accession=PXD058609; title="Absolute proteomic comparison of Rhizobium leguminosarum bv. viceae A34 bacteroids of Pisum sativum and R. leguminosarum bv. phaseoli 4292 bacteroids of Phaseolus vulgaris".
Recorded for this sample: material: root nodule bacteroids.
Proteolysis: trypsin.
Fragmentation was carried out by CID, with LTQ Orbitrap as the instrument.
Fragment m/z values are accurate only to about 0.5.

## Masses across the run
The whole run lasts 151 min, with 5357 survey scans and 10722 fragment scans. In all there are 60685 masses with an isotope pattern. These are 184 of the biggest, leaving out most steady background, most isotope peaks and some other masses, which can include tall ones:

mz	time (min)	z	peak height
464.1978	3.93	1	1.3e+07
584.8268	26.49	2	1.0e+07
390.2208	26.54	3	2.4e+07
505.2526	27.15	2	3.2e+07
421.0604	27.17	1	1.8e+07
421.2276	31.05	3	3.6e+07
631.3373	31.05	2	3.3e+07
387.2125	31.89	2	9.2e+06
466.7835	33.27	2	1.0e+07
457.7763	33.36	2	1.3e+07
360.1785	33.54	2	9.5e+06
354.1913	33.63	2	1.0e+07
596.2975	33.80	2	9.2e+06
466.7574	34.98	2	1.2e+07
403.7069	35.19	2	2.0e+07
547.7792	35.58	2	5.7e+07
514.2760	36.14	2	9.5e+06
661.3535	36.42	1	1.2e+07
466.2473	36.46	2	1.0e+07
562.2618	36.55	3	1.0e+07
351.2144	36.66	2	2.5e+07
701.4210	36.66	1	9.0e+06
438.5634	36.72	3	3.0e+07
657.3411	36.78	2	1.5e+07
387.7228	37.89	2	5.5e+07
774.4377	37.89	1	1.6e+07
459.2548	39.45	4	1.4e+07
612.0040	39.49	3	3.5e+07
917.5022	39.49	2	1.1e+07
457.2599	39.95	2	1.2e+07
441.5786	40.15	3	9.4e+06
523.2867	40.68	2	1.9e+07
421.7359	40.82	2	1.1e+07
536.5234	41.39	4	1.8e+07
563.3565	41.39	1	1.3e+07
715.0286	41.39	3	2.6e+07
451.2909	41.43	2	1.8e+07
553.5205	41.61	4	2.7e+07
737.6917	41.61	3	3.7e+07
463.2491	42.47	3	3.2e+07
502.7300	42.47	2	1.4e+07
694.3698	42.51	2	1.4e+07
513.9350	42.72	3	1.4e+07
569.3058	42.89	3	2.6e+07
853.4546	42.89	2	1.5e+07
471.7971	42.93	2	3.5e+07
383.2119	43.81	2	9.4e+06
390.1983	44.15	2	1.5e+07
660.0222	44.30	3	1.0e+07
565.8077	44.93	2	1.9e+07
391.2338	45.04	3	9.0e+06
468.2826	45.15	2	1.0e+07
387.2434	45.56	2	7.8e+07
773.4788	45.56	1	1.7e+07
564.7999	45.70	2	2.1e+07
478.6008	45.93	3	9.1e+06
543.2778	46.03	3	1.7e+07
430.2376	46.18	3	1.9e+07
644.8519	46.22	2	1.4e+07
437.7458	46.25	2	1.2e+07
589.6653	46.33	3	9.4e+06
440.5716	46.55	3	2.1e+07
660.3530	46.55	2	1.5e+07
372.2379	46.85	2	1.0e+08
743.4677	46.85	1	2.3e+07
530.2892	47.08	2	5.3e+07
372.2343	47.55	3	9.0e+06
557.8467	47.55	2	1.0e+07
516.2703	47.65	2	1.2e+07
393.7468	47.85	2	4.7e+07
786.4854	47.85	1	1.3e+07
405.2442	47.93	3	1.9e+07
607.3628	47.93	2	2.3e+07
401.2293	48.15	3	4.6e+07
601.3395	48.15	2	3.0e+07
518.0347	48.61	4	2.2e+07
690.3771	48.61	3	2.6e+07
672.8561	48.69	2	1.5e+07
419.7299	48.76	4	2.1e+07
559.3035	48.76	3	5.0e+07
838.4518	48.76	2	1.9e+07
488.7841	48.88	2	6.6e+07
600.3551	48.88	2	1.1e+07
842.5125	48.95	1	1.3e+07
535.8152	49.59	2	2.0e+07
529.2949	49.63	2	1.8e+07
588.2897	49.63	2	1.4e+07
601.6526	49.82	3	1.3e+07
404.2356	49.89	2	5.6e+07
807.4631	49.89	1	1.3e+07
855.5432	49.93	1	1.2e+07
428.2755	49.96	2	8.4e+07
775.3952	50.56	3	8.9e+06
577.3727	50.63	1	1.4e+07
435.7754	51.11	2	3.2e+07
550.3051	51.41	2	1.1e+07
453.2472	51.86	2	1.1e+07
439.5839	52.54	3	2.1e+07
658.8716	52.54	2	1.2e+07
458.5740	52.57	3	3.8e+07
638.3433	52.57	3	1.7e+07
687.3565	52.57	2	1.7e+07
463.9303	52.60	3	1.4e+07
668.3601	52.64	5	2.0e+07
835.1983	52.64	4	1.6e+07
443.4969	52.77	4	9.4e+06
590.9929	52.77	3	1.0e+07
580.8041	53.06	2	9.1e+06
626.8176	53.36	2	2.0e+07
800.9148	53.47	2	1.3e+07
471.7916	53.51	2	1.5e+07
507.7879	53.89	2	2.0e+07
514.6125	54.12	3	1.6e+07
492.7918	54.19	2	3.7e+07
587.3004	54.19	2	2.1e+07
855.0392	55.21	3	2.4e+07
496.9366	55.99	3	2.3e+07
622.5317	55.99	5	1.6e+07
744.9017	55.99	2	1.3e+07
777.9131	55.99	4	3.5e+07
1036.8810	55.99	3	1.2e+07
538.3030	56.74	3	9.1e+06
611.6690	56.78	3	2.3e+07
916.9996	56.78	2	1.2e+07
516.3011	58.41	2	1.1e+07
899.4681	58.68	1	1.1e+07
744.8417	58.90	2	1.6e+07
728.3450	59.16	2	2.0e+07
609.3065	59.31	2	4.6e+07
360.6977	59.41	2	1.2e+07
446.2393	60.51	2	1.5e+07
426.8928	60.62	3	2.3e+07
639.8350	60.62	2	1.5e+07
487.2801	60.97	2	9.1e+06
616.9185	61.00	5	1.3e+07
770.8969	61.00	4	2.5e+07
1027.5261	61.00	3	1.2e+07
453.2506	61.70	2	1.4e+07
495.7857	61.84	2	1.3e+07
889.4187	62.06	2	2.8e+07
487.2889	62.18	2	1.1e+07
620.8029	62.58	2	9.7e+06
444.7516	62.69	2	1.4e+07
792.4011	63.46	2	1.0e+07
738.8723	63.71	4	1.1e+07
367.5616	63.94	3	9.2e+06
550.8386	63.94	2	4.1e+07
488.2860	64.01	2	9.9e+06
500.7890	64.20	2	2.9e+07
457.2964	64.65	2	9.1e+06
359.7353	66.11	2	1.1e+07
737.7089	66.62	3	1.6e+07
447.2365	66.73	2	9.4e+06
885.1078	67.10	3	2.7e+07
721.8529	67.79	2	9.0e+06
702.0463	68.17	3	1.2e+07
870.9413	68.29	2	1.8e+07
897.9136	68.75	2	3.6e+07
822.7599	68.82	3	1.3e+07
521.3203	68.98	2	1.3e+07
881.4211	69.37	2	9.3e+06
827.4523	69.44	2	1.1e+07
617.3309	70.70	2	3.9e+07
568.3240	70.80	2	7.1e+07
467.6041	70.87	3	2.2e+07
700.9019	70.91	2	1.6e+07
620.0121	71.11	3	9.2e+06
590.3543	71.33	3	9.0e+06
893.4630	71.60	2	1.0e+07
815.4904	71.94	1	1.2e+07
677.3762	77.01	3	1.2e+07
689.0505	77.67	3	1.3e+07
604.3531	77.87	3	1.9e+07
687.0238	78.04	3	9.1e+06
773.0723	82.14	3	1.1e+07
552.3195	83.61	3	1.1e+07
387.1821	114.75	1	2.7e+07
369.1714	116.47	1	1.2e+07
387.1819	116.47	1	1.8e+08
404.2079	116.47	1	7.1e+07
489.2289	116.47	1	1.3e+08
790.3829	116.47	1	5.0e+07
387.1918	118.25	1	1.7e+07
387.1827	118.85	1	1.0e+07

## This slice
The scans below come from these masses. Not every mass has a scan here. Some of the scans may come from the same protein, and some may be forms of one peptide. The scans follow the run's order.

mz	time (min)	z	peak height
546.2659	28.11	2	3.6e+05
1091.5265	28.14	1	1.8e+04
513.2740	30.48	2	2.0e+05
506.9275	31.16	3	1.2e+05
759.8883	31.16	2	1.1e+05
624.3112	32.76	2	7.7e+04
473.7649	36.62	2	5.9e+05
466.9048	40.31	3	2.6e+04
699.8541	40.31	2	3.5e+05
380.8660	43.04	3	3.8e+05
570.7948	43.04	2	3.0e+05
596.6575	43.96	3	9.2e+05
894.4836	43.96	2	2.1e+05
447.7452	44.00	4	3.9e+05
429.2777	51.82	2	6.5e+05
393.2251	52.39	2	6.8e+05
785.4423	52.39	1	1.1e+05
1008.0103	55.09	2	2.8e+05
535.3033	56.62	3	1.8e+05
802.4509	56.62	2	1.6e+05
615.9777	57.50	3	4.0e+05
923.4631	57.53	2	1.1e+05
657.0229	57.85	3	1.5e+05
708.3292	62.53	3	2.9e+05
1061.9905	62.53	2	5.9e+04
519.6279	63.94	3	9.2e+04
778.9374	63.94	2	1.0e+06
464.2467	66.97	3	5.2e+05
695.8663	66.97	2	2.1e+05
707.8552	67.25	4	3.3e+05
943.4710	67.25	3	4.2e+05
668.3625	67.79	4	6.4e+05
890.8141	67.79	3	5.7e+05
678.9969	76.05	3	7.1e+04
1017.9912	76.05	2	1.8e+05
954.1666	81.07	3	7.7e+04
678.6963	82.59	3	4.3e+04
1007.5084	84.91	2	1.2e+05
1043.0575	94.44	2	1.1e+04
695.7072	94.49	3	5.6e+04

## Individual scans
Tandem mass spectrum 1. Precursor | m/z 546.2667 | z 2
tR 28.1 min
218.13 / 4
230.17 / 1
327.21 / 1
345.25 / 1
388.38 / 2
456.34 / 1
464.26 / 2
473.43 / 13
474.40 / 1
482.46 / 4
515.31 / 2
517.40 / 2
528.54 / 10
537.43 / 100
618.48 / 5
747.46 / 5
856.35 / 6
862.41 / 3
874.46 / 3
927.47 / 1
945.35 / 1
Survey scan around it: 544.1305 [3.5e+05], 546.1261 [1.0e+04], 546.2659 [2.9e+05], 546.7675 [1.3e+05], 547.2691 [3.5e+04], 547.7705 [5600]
Fragment annotation: prec-H2O++ (537.43) | y9-H2O++ (473.43) | b9-H2O (856.35) | y7 (747.46) | y6 (618.48) | y9++ (482.46) | y2 (218.13) | b9 (874.46) | y8 (862.41) | y5 (517.40) | y4 (388.38) | b4 (345.25) | b10-H2O (927.47) | b3 (230.17) | b4-H2O (327.21)
Interpretation: AGTDETEAVAK
Reliability: 0.99

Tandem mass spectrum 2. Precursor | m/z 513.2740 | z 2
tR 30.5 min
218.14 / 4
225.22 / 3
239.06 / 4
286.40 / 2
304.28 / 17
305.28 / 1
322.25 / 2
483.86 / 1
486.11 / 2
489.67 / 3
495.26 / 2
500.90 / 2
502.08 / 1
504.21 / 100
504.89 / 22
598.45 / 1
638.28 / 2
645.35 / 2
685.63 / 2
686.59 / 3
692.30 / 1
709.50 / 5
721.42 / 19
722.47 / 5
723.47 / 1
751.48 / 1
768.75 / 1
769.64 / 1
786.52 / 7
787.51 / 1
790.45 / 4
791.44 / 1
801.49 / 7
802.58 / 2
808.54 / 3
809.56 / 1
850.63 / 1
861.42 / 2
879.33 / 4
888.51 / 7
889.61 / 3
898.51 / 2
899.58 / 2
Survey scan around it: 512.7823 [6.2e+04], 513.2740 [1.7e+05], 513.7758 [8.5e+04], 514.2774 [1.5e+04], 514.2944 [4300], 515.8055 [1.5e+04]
Fragment annotation: prec-H2O++ (504.21) | y9 (888.51) | y8 (801.49) | b7 (709.50) | b9 (879.33) | b8-H2O (790.45) | y2 (218.14) | b8 (808.54) | y9 isotope (889.61) | y7 (686.59) | b2 (225.22) | b6 (638.28) | y8 isotope (802.58) | b8 isotope (809.56)
Interpretation: HSDNAIAVAK
Reliability: 0.99

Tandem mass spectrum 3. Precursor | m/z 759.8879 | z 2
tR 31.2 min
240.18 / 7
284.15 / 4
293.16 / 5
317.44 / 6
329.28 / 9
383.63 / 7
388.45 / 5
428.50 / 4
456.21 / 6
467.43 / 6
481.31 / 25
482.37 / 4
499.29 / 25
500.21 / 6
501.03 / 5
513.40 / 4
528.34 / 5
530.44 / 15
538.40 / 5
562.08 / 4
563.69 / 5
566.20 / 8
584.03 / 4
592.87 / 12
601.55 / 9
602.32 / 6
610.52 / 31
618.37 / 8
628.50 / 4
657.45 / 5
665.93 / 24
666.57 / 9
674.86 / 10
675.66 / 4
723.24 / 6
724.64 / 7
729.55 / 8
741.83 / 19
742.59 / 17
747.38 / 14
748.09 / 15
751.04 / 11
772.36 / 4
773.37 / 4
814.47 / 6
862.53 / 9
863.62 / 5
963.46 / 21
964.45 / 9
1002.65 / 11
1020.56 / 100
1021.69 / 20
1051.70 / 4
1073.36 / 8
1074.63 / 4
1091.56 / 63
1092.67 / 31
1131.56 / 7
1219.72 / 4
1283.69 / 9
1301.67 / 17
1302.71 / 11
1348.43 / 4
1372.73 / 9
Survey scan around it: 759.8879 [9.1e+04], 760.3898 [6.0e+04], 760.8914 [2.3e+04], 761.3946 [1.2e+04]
Relative to scan 1, this peptide measures about 427.24 Da heavier. The peaks in common include that scan's y4, y6, y7 and y8. Moved by the same mass: scan 1's b3 to 657.45 (b7 here), b4 to 772.36 (b8 here), b9 to 1301.67 (b13 here).
Fragment annotation: y10 (1020.56) | y11 (1091.56) | y11 isotope (1092.67) | y12++ (610.52) | b5 (499.29) | b5-H2O (481.31) | y13-H2O++ (665.93) | y9 (963.46) | y10 isotope (1021.69) | b13 (1301.67) | y7 (747.38) | b13 isotope (1302.71) | prec-H2O++ (751.04) | b10 (1002.65) | y13++ (674.86) | b14 (1372.73) | b13-H2O (1283.69) | y8 (862.53) | y9 isotope (964.45) | b7++ (329.28) | y6 (618.37) | y14++ (724.64) | b11 (1131.56) | b5 isotope (500.21) | a6 (528.34) | y8 isotope (863.62) | y4 (388.45) | b7 (657.45) | b6-H2O (538.40) | b8 (772.36) | y12 (1219.72) | y11-NH3 (1074.63)
Interpretation: AVEKAGTDETEAVAK
Reliability: 0.99

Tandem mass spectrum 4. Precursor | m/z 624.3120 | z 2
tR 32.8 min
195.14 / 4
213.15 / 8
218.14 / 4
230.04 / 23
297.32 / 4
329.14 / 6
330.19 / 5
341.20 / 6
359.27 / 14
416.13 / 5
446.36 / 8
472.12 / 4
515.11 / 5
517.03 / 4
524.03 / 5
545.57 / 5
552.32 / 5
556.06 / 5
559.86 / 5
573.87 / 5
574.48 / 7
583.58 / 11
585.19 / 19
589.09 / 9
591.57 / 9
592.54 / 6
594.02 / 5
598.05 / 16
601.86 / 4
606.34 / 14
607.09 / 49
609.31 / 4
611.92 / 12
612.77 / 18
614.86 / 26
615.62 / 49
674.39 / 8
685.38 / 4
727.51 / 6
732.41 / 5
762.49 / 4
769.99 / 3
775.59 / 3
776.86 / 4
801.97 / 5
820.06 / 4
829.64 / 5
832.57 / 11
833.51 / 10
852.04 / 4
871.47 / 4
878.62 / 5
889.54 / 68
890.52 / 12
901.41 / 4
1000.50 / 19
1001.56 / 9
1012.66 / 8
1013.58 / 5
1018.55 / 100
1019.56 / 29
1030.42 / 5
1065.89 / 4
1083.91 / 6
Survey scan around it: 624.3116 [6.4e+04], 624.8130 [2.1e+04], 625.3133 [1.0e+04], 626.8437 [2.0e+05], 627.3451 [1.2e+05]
Fragment annotation: y10 (1018.55) | y9 (889.54) | prec-H2O++ (615.62) | y10 isotope (1019.56) | b2 (230.04) | y10-H2O (1000.50) | b3 (359.27) | y9 isotope (890.52) | y8 (832.57) | y4 (446.36) | y6 (674.39) | b2-NH3 (213.15) | b3-H2O (341.20) | y11++ (573.87) | b10 (1030.42) | y9-H2O (871.47) | b7-H2O (685.38) | y2 (218.14) | b9 (901.41) | y7 (775.59)
Interpretation: TQEGGTEVVEAK
Reliability: 0.99

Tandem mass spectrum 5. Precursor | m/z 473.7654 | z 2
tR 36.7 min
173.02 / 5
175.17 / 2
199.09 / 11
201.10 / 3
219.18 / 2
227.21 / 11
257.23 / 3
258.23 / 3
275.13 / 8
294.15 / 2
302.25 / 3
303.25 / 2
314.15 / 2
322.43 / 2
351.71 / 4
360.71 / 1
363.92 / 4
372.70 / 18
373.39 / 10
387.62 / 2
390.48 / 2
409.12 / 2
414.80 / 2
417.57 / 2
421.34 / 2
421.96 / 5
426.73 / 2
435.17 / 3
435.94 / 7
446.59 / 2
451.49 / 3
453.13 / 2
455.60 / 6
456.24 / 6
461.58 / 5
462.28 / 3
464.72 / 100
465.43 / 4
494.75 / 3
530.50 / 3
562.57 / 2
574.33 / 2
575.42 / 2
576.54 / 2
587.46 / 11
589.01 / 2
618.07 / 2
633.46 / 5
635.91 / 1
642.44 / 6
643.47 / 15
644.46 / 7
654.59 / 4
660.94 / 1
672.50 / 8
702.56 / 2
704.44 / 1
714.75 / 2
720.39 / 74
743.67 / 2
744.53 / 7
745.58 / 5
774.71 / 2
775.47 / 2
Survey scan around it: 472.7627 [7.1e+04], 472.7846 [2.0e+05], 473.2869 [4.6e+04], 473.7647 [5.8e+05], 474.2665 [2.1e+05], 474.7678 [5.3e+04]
Fragment annotation: prec-H2O++ (464.72) | y7 (720.39) | b2 (227.21) | a2 (199.09) | y3-NH3 (373.39) | b7 (672.50) | y2 (275.13) | y6 (633.46) | y2-H2O (257.23)
Interpretation: LLSGSVDQK
Reliability: 0.80

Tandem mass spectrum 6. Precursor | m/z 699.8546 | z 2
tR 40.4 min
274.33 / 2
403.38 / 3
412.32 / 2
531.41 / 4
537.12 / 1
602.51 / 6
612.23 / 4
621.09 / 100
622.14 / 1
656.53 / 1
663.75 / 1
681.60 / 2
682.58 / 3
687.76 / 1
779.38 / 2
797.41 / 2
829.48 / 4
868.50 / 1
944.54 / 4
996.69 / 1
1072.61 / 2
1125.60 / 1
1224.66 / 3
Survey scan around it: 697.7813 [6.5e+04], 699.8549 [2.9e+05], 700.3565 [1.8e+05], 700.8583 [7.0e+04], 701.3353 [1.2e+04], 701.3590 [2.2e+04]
Fragment annotation: y11++ (621.09) | y5 (602.51) | y8 (944.54) | y4 (531.41) | y7 (829.48) | b12 (1224.66) | y3 (403.38) | y9 (1072.61) | b8-H2O (779.38) | b8 (797.41) | y2 (274.33) | b9 (868.50)
Interpretation: SAPAQDQVAQEVR
Reliability: 0.99

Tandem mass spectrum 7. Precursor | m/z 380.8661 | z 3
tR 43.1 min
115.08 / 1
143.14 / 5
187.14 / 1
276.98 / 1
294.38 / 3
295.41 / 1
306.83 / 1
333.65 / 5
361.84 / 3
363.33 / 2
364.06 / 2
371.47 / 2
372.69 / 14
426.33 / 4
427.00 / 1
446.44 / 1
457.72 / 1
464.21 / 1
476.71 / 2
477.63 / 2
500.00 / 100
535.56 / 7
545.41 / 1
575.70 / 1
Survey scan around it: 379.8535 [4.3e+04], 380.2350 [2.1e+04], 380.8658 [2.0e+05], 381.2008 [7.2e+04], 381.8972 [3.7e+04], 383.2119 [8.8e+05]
Fragment annotation: y8++ (500.00) | y9++ (535.56) | b2 (143.14) | y8+++ (333.65) | y7++ (426.33) | y6++ (361.84) | y3-H2O (363.33)
Interpretation: AAFELNNPHK
Reliability: 0.90

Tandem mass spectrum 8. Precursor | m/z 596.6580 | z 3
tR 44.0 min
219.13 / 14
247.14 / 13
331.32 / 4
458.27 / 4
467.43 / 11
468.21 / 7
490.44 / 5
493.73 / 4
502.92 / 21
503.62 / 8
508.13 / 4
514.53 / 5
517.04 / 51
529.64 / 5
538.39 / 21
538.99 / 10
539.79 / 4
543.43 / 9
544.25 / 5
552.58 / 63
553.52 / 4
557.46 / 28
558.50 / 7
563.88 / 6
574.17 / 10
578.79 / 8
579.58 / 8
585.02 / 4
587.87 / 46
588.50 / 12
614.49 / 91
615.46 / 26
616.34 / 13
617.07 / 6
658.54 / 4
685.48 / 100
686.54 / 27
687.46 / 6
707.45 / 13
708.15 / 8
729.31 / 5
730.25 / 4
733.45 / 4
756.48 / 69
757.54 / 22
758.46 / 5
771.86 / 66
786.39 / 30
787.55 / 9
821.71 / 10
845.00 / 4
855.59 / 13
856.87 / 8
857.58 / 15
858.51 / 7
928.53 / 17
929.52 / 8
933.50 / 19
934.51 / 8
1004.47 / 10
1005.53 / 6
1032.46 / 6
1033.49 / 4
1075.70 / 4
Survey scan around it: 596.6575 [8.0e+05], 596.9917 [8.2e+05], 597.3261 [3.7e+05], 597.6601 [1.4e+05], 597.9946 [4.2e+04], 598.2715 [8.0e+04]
Fragment annotation: y7 (685.48) | y6 (614.49) | y8 (756.48) | y15++ (771.86) | b10++ (552.58) | b9++ (517.04) | b11++ (587.87) | b15++ or b7-H2O (786.39) | y5 (557.46) | y7 isotope (686.54) | y6 isotope (615.46) | y8 isotope (757.54) | b8 (933.50) | a2 (219.13) | b2 (247.14) | y14++ (707.45) | y9 (855.59) | b8++ (467.43) | b16++ (821.71) | b10-H2O++ (543.43) | b11-H2O++ (578.79) | b8 isotope (934.51) | y5 isotope (558.50) | b9 (1032.46) | b4 (490.44) | b9 isotope (1033.49) | y3 (331.32) | y16++ (845.00) | b6 (733.45)
Interpretation: VFKDKDAEVAAGPEIAK
Reliability: 0.99

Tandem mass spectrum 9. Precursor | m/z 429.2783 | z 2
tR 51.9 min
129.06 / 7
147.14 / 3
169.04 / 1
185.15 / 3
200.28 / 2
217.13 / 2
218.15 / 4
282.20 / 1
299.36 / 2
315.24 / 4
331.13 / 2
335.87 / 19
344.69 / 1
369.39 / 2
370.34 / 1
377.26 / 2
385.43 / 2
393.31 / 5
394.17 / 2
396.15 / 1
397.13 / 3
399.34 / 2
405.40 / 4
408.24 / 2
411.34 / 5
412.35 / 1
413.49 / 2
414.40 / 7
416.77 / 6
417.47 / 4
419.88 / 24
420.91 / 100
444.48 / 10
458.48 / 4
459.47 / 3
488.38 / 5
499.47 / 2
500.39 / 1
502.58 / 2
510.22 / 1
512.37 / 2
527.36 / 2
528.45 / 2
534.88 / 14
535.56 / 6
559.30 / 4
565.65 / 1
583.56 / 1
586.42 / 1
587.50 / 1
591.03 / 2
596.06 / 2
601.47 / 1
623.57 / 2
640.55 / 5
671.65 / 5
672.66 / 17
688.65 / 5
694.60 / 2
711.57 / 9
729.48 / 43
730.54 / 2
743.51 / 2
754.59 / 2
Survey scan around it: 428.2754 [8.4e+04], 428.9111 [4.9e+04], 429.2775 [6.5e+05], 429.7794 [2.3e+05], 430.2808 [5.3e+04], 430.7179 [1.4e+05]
Fragment annotation: y7 (729.48) | y6 (672.66) | y4 (444.48) | b7 (711.57) | b4 (414.40) | b6 (640.55) | y2 (218.15) | y1 (147.14) | y7 isotope (730.54) | b3 (299.36)
Interpretation: KGLDILAK
Reliability: 0.99

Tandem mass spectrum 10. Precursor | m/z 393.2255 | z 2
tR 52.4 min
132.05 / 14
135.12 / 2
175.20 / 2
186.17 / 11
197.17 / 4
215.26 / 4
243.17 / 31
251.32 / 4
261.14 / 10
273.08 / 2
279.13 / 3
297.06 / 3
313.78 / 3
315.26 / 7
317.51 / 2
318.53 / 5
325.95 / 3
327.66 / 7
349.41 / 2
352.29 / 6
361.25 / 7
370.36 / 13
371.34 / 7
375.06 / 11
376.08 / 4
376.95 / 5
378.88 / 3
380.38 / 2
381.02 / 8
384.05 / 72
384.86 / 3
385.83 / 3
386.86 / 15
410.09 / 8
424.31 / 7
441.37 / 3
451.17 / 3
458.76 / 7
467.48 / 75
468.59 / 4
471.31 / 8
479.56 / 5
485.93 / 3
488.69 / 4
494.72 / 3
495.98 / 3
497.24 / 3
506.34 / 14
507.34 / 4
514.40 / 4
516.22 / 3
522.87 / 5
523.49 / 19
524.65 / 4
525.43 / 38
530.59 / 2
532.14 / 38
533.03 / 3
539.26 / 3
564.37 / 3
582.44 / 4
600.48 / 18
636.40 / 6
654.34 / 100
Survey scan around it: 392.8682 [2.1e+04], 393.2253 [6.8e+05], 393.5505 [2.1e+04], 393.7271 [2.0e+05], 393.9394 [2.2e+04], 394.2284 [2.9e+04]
Fragment annotation: b6 (654.34) | prec-H2O++ (384.05) | b5 (525.43) | y2-H2O (243.17) | y5 (600.48) | y1 (132.05) | b2 (186.17) | y2 (261.14) | y4 (471.31) | b3 (315.26) | b6-H2O (636.40) | y5-H2O (582.44)
Interpretation: GKEPIEI
Reliability: 0.90

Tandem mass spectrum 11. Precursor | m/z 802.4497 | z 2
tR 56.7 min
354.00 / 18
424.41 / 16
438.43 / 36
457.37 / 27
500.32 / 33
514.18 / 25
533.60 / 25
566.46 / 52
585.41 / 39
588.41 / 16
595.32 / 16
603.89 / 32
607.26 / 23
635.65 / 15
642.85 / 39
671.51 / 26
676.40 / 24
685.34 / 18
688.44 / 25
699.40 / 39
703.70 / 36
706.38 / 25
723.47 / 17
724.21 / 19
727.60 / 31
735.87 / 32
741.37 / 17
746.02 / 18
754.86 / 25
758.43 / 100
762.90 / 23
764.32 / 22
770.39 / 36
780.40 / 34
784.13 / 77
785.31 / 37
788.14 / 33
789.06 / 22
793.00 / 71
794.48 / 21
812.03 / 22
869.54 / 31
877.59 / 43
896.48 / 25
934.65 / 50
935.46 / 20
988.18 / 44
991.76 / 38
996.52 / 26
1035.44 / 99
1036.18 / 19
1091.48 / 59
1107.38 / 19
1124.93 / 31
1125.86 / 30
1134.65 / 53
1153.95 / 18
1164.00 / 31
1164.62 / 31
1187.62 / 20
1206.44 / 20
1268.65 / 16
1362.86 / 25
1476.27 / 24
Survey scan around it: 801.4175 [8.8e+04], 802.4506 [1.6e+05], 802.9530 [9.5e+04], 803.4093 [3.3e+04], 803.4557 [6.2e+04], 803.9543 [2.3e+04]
Fragment annotation: y11 (1035.44) | y12 (1134.65) | y10 (934.65) | y9 (877.59) | b7 (727.60) | b9 (869.54) | y14 (1362.86) | y5 (533.60) | y10 isotope (935.46)
Interpretation: KIDIVTGAATTDLTGK
Reliability: 0.99

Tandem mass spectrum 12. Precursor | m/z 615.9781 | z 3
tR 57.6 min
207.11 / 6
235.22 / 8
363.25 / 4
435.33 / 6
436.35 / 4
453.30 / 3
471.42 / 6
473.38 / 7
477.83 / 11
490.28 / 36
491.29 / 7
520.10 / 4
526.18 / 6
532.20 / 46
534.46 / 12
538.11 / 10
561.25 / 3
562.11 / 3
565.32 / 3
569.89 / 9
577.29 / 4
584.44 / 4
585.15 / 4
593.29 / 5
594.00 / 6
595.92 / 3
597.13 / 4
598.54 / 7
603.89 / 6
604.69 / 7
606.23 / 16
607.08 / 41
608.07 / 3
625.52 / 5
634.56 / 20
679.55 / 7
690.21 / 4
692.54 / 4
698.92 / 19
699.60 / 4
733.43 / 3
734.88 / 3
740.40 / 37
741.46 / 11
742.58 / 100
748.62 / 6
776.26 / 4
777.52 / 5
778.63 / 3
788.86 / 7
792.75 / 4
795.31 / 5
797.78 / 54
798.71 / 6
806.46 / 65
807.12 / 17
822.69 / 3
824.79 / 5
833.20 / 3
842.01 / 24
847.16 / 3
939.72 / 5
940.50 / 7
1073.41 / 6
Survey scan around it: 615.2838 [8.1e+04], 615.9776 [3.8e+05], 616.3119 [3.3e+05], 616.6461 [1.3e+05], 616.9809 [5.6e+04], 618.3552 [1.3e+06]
Fragment annotation: y13++ (742.58) | y14++ (806.46) | y11++ (634.56) | y12++ (698.92) | y9++ (534.46) | y8++ (477.83) | y14+++ (538.11) | y10++ (569.89) | b2 (235.22) | a2 (207.11) | y4 (471.42) | b3 (363.25)
Interpretation: YAQSEEALFQAHPNIK
Reliability: 0.99

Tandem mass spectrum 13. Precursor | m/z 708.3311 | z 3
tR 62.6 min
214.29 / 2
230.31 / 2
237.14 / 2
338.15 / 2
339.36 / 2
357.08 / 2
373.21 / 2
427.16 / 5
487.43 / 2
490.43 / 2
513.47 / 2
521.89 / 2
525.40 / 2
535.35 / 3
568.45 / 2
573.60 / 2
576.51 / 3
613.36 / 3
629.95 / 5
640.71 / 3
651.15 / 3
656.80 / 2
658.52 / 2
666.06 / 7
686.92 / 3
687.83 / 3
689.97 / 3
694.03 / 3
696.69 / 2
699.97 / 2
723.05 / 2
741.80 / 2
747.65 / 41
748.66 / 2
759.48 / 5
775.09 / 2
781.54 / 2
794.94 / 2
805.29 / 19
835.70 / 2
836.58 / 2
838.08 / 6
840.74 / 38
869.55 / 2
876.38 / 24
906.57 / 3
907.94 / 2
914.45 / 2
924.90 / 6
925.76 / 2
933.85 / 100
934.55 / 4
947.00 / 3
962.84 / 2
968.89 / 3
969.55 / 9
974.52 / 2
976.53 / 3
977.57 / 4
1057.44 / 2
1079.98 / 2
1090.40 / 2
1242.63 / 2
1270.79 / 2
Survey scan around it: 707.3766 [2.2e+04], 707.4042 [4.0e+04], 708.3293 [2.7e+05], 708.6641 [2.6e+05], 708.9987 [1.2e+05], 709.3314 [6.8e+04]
Fragment annotation: y17++ (933.85) | y13++ (747.65) | y15++ (840.74) | y16++ (876.38) | y14++ (805.29) | y12-H2O++ (689.97) | y18++ (968.89)
Interpretation: WADAADPASFESQIDDKTR
Reliability: 0.99

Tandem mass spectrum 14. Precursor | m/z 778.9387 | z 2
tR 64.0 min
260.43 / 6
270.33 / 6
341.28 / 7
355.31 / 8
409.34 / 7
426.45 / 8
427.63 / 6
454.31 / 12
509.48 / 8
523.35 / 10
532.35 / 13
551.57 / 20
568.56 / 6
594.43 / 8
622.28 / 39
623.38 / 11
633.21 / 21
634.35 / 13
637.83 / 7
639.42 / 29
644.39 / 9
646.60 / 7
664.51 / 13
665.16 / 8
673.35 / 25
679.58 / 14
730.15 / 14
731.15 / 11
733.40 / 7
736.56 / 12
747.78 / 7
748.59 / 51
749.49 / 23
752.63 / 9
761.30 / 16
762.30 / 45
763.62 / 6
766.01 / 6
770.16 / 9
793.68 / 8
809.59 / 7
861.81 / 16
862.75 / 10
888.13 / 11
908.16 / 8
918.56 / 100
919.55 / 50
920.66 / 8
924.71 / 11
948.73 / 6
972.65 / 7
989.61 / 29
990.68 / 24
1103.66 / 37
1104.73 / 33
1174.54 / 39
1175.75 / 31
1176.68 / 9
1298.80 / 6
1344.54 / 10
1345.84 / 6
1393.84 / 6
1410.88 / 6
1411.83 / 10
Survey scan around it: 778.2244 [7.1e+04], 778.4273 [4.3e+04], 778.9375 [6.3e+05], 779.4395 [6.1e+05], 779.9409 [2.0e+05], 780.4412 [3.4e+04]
Fragment annotation: y9 (918.56) | y7 (748.59) | y9 isotope (919.55) | y12 (1174.54) | y11 (1103.66) | y10 (989.61) | b7 (639.42) | y7 isotope (749.49) | y5 (532.35) | b5 (454.31) | b10 (924.71) | y13++ (644.39) | prec-H2O++ (770.16) | a4 (355.31) | a5 (426.45) | y10-NH3 (972.65) | b9 (809.59) | y2 (260.43) | b15-NH3 (1393.84) | b6 (568.56) | b3 (270.33) | b15 (1410.88)
Interpretation: VIGLANAGLDTSNAIK
Reliability: 0.99

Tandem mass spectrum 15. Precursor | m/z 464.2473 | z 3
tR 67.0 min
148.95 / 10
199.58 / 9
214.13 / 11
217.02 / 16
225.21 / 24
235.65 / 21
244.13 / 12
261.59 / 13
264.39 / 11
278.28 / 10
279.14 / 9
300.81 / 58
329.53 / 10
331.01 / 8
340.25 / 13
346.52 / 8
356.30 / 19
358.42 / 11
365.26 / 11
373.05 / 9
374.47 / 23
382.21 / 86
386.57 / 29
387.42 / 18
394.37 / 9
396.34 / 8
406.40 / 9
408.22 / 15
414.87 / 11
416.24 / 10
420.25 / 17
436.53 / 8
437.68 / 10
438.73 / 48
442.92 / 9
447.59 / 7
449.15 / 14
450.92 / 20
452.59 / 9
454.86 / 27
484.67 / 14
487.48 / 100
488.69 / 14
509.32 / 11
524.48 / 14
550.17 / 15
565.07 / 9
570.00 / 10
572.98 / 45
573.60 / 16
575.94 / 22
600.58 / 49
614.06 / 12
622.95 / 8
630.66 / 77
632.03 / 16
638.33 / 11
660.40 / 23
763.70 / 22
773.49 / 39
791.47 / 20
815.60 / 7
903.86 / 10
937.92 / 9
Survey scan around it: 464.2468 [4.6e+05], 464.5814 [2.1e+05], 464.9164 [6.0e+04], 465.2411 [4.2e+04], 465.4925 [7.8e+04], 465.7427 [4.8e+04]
Fragment annotation: y4 (487.48) | b3 or y6++ (382.21) | y10++ (630.66) | y5++ (300.81) | y5 (600.58) | b6-H2O (773.49) | y3 (374.47) | y6 (763.70) | b6 (791.47) | b9++ (573.60) | b8++ (509.32) | b6++ (396.34) | b10++ (622.95)
Interpretation: MIHDMYLLQVK
Reliability: 0.99

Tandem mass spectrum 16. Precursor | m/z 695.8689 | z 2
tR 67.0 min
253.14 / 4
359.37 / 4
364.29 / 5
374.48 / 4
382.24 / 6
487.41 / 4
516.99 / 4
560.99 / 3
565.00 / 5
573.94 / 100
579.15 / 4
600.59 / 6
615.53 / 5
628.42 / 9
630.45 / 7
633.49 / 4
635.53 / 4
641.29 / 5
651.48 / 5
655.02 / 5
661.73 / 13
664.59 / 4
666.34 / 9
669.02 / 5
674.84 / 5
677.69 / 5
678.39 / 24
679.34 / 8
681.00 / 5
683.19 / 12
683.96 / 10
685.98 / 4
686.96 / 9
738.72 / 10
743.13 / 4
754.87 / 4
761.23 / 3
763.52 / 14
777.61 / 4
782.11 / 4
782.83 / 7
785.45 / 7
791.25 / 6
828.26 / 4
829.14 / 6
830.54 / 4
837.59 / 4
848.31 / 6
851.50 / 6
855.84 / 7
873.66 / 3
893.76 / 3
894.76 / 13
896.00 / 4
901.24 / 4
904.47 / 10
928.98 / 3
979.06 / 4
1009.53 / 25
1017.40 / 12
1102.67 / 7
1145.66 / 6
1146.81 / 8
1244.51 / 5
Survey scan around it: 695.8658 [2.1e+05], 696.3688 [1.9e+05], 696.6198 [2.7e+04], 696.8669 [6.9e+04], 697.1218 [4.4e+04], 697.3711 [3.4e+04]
Same neutral mass as scan 15, at another charge and at about the same time. Shared peaks include scan 15's y3, y4, y5, y6 and y10++.
Fragment annotation: y9++ (573.94) | y8 (1009.53) | y6 (763.52) | y7 (894.76) | b8 (1017.40) | b7 (904.47) | prec-H2O++ (686.96) | b5 (628.42) | y9 (1146.81) | y10++ (630.45) | b9 (1145.66) | b3 (382.24) | y5 (600.59) | b3-H2O (364.29) | y4 (487.41) | y3 (374.48)
Interpretation: MIHDMYLLQVK
Reliability: 0.99

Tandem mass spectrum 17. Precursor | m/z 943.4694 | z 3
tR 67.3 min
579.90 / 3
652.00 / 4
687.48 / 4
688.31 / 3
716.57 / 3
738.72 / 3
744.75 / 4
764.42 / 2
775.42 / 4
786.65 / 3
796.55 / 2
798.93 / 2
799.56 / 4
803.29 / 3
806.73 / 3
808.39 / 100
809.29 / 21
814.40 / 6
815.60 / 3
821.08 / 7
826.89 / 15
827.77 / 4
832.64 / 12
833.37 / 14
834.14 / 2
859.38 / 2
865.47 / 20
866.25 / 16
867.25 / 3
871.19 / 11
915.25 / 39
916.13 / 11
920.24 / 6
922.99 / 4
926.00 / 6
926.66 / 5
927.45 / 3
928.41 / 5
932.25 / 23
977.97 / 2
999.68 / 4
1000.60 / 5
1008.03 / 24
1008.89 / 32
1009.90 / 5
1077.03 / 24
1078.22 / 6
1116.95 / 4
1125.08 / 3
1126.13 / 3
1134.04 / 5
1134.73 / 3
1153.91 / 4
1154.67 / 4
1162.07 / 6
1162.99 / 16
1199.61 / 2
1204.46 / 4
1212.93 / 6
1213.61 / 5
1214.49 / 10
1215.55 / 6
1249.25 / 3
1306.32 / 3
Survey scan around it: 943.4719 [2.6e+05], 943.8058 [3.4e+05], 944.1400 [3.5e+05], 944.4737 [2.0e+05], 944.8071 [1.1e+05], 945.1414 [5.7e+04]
Fragment annotation: y17++ (808.39) | y19++ (915.25) | y20++ (1008.03) | y21++ (1077.03) | y18++ (865.47) | y25+++ (832.64) | y26+++ (871.19) | b11 (1214.49) | b8 (814.40) | b11 isotope (1215.55) | y14++ (687.48) | b8 isotope (815.60)
Interpretation: AFDATGNHWVDGAIAGSGGTARPIMISR
Reliability: 0.90

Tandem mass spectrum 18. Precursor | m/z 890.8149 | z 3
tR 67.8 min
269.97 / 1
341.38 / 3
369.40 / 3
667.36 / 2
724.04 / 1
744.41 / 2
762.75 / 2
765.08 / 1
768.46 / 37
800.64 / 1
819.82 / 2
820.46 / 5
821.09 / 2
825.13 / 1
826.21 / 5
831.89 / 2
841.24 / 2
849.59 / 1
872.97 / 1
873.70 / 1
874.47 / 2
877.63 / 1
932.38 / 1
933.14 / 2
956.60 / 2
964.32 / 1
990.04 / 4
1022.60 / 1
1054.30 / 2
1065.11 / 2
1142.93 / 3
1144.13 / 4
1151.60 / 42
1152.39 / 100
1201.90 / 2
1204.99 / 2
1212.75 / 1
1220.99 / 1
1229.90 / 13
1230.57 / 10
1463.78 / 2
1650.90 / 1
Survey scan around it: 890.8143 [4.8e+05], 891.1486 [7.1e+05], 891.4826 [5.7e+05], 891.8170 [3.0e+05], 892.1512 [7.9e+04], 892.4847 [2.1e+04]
Fragment annotation: y21++ (1151.60) | y21+++ (768.46) | y23++ (1229.90) | y23+++ (820.46) | b4 (369.40) | y13 (1463.78)
Interpretation: VLGVPVEIVDADHQNKPDIASNIAR
Reliability: 0.90

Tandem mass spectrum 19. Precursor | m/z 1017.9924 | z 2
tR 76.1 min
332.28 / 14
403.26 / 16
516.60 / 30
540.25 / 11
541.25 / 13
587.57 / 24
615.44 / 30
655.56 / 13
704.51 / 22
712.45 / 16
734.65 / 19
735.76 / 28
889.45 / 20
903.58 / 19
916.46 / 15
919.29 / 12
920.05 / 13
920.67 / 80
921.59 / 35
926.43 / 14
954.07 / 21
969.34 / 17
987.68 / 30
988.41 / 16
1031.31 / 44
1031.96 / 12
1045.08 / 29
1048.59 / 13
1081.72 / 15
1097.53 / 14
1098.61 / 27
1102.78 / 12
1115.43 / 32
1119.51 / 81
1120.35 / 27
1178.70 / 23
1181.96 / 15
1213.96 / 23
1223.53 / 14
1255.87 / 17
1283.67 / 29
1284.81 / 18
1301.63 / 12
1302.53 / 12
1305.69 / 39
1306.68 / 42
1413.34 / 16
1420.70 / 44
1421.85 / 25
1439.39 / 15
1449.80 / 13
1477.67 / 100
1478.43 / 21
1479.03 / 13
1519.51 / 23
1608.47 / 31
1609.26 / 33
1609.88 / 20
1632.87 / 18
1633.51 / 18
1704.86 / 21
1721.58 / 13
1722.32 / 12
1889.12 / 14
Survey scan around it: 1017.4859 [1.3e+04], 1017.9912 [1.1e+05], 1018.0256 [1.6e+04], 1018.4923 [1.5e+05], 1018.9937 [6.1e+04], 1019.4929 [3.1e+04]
Fragment annotation: y14 (1477.67) | y11 (1119.51) | y9 (920.67) | y13 (1420.70) | y12 (1305.69) | y9 isotope (921.59) | b11 (1115.43) | y15 (1608.47) | y5 (516.60) | b7 (615.44) | b10 (987.68) | b13-H2O (1283.67) | y11 isotope (1120.35) | b11-NH3 (1098.61) | y13 isotope (1421.85) | y6 (587.57) | b15 (1519.51) | y18++ (954.07) | y16-NH3 (1704.86) | y7 (734.65) | b16 (1632.87) | b13-H2O isotope (1284.81) | b10-H2O (969.34) | y4 (403.26) | b8-H2O (712.45) | b9 (916.46) | y3 (332.28) | b11-H2O (1097.53) | b19 or y18-H2O (1889.12) | b6-NH3 (541.25) | y10 (1048.59) | b13 (1301.63) | b13 isotope (1302.53) | b6-H2O (540.25)
Interpretation: AGGQIMGDWAQGEFALAGQK
Reliability: 0.99

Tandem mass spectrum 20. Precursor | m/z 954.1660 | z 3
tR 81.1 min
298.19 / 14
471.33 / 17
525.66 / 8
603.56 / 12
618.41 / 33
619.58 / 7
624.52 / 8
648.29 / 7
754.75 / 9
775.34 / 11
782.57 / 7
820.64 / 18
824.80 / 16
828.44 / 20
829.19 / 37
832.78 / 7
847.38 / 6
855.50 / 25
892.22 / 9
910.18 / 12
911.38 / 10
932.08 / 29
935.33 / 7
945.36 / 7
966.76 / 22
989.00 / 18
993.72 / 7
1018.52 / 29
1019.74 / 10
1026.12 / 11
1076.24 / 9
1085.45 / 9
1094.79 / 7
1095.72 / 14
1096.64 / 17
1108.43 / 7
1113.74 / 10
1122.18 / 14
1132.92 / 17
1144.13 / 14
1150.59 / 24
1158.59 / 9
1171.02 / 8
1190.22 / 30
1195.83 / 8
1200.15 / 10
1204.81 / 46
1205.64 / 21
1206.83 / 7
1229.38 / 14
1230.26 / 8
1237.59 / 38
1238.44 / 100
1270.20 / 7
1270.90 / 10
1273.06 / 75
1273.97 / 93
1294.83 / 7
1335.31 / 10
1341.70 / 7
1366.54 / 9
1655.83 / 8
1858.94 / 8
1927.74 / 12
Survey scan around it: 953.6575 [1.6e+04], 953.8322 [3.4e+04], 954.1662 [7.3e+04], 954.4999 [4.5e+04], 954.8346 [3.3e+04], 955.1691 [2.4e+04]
Fragment annotation: y22++ (1273.06) | y10 (1204.81) | y21++ (1237.59) | y5 (618.41) | y17++ or b9-NH3 (1018.52) | y14++ (855.50) | b10 (1150.59) | y10 isotope (1205.64) | b14++ (828.44) | y4 (471.33) | y19++ (1132.92) | b2-NH3 (298.19) | y23+++ (892.22) | y18++ (1076.24) | b14 (1655.83) | y5 isotope (619.58) | y8 (993.72)
Interpretation: WKAPIIDNPDFKDDPNLYVFPNLK picked at isotope +1
Reliability: 0.70
Other contenders: WKAPIIDNPDFKDDPN(+0.98)LYVFPNLK (prob. 0.20)

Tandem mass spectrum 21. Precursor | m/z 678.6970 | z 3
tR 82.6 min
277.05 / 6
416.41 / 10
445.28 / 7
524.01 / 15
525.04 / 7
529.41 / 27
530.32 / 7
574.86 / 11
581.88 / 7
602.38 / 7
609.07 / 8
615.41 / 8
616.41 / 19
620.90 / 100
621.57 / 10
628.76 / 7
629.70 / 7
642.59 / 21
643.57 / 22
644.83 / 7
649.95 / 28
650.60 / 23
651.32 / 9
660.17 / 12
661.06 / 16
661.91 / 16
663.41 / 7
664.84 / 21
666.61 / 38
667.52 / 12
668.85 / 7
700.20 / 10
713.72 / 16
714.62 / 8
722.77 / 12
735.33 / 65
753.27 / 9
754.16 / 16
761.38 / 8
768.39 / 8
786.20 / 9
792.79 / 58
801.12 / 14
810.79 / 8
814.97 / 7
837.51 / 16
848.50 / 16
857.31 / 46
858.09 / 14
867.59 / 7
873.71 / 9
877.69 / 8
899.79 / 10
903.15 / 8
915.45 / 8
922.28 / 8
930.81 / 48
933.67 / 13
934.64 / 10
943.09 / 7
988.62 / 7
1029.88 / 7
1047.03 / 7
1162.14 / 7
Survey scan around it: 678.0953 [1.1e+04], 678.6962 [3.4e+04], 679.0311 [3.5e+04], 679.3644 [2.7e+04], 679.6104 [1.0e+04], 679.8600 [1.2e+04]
Fragment annotation: y16+++ or b17+++ (620.90) | y13++ (735.33) | y14++ (792.79) | y16++ or b17++ (930.81) | y15++ (857.31) | y11++ or y17+++ (649.95) | y4 (529.41) | y5 (642.59) | y6 (713.72) | y9++ (524.01) | b15-H2O++ (801.12) | y8 (933.67) | y3 (416.41) | y6 isotope (714.62) | b9 (988.62) | y4 isotope (530.32)
Interpretation: SSFEDLGHDLGYALLLKR
Reliability: 0.99

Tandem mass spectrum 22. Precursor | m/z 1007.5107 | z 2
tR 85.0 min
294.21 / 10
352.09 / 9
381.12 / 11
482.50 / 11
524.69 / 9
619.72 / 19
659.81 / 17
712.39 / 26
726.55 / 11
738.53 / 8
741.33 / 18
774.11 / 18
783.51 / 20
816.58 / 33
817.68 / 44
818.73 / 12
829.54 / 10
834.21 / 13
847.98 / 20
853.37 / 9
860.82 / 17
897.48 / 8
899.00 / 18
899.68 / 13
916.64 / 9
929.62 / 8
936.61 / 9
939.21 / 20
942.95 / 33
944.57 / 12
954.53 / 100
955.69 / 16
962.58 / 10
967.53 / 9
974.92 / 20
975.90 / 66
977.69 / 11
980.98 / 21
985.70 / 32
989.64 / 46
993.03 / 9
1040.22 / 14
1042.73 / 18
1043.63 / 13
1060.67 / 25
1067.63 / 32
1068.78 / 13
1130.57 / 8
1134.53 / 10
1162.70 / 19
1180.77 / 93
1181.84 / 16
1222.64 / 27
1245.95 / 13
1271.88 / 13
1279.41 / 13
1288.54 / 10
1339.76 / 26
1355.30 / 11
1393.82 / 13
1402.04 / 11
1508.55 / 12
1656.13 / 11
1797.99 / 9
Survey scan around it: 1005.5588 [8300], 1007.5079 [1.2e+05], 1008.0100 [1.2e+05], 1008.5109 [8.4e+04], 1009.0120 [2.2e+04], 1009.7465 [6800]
Fragment annotation: y8 (954.53) | y10 (1180.77) | b8-H2O (816.58) | y9 (1067.63) | b10 (1060.67) | y10-H2O (1162.70) | b10-H2O (1042.73) | y8 isotope (955.69) | y10 isotope (1181.84) | y9 isotope (1068.78) | y12 (1393.82) | y3 (381.12) | y14 (1656.13) | y8-H2O (936.61) | y7 (853.37) | y6 (738.53) | b9-H2O (929.62)
Interpretation: SGTLFDNVLITDDIEYAK
Reliability: 0.99

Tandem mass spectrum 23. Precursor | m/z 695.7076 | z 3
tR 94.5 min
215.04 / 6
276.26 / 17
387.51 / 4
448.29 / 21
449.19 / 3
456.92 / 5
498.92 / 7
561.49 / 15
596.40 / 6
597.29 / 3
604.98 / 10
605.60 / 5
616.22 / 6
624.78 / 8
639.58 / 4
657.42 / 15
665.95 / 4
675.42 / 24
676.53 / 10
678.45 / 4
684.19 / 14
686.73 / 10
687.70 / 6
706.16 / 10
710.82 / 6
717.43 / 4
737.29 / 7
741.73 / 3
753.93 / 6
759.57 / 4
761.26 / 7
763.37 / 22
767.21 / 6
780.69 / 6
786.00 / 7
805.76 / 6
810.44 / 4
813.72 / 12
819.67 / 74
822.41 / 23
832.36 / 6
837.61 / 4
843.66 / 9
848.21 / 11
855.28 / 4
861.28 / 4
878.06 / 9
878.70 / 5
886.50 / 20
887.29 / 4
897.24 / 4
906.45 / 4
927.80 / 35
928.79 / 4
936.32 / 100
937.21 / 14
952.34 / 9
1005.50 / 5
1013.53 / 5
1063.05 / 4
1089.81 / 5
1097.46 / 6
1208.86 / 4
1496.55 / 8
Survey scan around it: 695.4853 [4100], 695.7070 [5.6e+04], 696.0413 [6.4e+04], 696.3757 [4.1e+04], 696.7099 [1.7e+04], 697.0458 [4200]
Fragment annotation: y17++ (936.32) | b15++ (819.67) | y6 (675.42) | y15++ (822.41) | b14++ (763.37) | y4 (448.29) | y16++ (886.50) | y2 (276.26) | y5 (561.49) | y6-H2O (657.42) | b16++ (848.21) | b11-H2O++ (604.98) | b13++ (706.16) | y6 isotope (676.53) | y9++ (498.92) | y13++ (737.29) | y11++ (616.22) | b2 (215.04) | b10 (1089.81) | b8-H2O (837.61) | y4 isotope (449.19)
Interpretation: TLVEGLELFSHLANIGDTR
Reliability: 0.99

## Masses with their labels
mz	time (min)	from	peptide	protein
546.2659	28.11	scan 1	AGTDETEAVAK	ABC transporter substrate-binding protein (A0A444I8W3)
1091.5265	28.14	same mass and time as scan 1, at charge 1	AGTDETEAVAK	ABC transporter substrate-binding protein (A0A444I8W3)
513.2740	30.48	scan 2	HSDNAIAVAK	O-acetylhomoserine aminocarboxypropyltransferase (A0A4Q1UDV6)
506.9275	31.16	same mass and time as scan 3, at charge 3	AVEKAGTDETEAVAK	ABC transporter substrate-binding protein (A0A444I8W3)
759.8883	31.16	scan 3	AVEKAGTDETEAVAK	ABC transporter substrate-binding protein (A0A444I8W3)
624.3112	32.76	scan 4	TQEGGTEVVEAK	Malate dehydrogenase (V7AK23)
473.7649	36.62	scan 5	LLSGSVDQK (uncertain)	Calreticulin (V7BGH4), if the peptide is right
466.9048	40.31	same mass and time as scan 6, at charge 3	SAPAQDQVAQEVR	Cytochrome bd-I ubiquinol oxidase subunit CydA (A0A4Q8XQK2)
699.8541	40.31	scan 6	SAPAQDQVAQEVR	Cytochrome bd-I ubiquinol oxidase subunit CydA (A0A4Q8XQK2)
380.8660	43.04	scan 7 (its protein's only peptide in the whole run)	AAFELNNPHK	Alkaline phosphatase (A0A179BIC7) (rests on one peptide)
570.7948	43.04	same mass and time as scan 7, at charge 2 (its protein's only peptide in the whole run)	AAFELNNPHK	Alkaline phosphatase (A0A179BIC7) (rests on one peptide)
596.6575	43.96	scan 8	VFKDKDAEVAAGPEIAK	Probable sugar-binding periplasmic protein (A0A2K9Z4E5)
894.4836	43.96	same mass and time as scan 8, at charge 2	VFKDKDAEVAAGPEIAK	Probable sugar-binding periplasmic protein (A0A2K9Z4E5)
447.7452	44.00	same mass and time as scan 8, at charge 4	VFKDKDAEVAAGPEIAK	Probable sugar-binding periplasmic protein (A0A2K9Z4E5)
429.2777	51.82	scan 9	KGLDILAK	Probable sugar-binding periplasmic protein (A0A2K9Z4E5)
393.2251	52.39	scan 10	GKEPIEI	Glutathione S-transferase family protein (A0A444HQP7)
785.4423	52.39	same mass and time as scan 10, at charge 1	GKEPIEI	Glutathione S-transferase family protein (A0A444HQP7)
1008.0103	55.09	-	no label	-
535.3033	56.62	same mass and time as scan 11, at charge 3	KIDIVTGAATTDLTGK	ABC transporter substrate-binding protein (A0A444I8W3)
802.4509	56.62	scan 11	KIDIVTGAATTDLTGK	ABC transporter substrate-binding protein (A0A444I8W3)
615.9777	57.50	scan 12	YAQSEEALFQAHPNIK	Glutathione S-transferase family protein (A0A444HQP7)
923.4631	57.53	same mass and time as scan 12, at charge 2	YAQSEEALFQAHPNIK	Glutathione S-transferase family protein (A0A444HQP7)
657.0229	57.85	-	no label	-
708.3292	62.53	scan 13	WADAADPASFESQIDDKTR	O-acetylhomoserine aminocarboxypropyltransferase (A0A4Q1UDV6)
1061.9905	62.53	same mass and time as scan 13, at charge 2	WADAADPASFESQIDDKTR	O-acetylhomoserine aminocarboxypropyltransferase (A0A4Q1UDV6)
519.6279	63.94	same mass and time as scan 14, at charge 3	VIGLANAGLDTSNAIK	ABC transporter substrate-binding protein (A0A444I8W3)
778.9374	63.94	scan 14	VIGLANAGLDTSNAIK	ABC transporter substrate-binding protein (A0A444I8W3)
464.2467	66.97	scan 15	MIHDMYLLQVK	ABC transporter substrate-binding protein (A0A444I8W3)
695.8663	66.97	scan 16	MIHDMYLLQVK	ABC transporter substrate-binding protein (A0A444I8W3)
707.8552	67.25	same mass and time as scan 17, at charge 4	AFDATGNHWVDGAIAGSGGTARPIMISR	Probable sugar-binding periplasmic protein (A0A2K9Z4E5)
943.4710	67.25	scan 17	AFDATGNHWVDGAIAGSGGTARPIMISR	Probable sugar-binding periplasmic protein (A0A2K9Z4E5)
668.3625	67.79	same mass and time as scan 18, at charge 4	VLGVPVEIVDADHQNKPDIASNIAR	ABC transporter substrate-binding protein (A0A444I8W3)
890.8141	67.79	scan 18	VLGVPVEIVDADHQNKPDIASNIAR	ABC transporter substrate-binding protein (A0A444I8W3)
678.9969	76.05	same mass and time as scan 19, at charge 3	AGGQIMGDWAQGEFALAGQK	Probable sugar-binding periplasmic protein (A0A2K9Z4E5)
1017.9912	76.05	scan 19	AGGQIMGDWAQGEFALAGQK	Probable sugar-binding periplasmic protein (A0A2K9Z4E5)
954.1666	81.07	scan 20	WKAPIIDNPDFKDDPNLYVFPNLK picked at isotope +1 (uncertain)	Calreticulin (V7BGH4)
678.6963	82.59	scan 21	SSFEDLGHDLGYALLLKR	Cytochrome bd-I ubiquinol oxidase subunit CydA (A0A4Q8XQK2)
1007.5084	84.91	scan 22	SGTLFDNVLITDDIEYAK	Calreticulin (V7BGH4)
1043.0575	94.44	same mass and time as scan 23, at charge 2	TLVEGLELFSHLANIGDTR	O-acetylhomoserine aminocarboxypropyltransferase (A0A4Q1UDV6)
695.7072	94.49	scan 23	TLVEGLELFSHLANIGDTR	O-acetylhomoserine aminocarboxypropyltransferase (A0A4Q1UDV6)

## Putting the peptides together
- Scans 1, 3, 11, 14, 15, 16 and 18: 6 peptides of ABC transporter substrate-binding protein (EHI47_05865, A0A444I8W3). These scans cover residues 64-88, 120-135, 222-237, 318-332 and 355-365 of its 401 residues.
- Scans 2, 13 and 23: 3 peptides of O-acetylhomoserine aminocarboxypropyltransferase (B5P46_11295, A0A4Q1UDV6). These scans cover residues 132-150, 298-307 and 357-375 of its 433 residues.
- Scans 6 and 21: 2 peptides of Cytochrome bd-I ubiquinol oxidase subunit CydA (ELI03_32055, A0A4Q8XQK2). These scans cover residues 334-364 of its 526 residues.
- Scans 8, 9, 17 and 19: 4 peptides of Probable sugar-binding periplasmic protein (CUJ84_Chr002618, A0A2K9Z4E5). These scans cover residues 47-74, 210-226, 258-277 and 355-362 of its 411 residues.
- Scans 10 and 12: 2 peptides of Glutathione S-transferase family protein (GUK36_16730, A0A444HQP7). These scans cover residues 180-195 and 215-221 of its 221 residues.
- Scans 20 and 22: 2 peptides of Calreticulin (PHAVU_007G200800g, V7BGH4, Phaseolus vulgaris). These scans cover residues 297-320 and 331-348 of its 420 residues. Scan 5 may belong here too.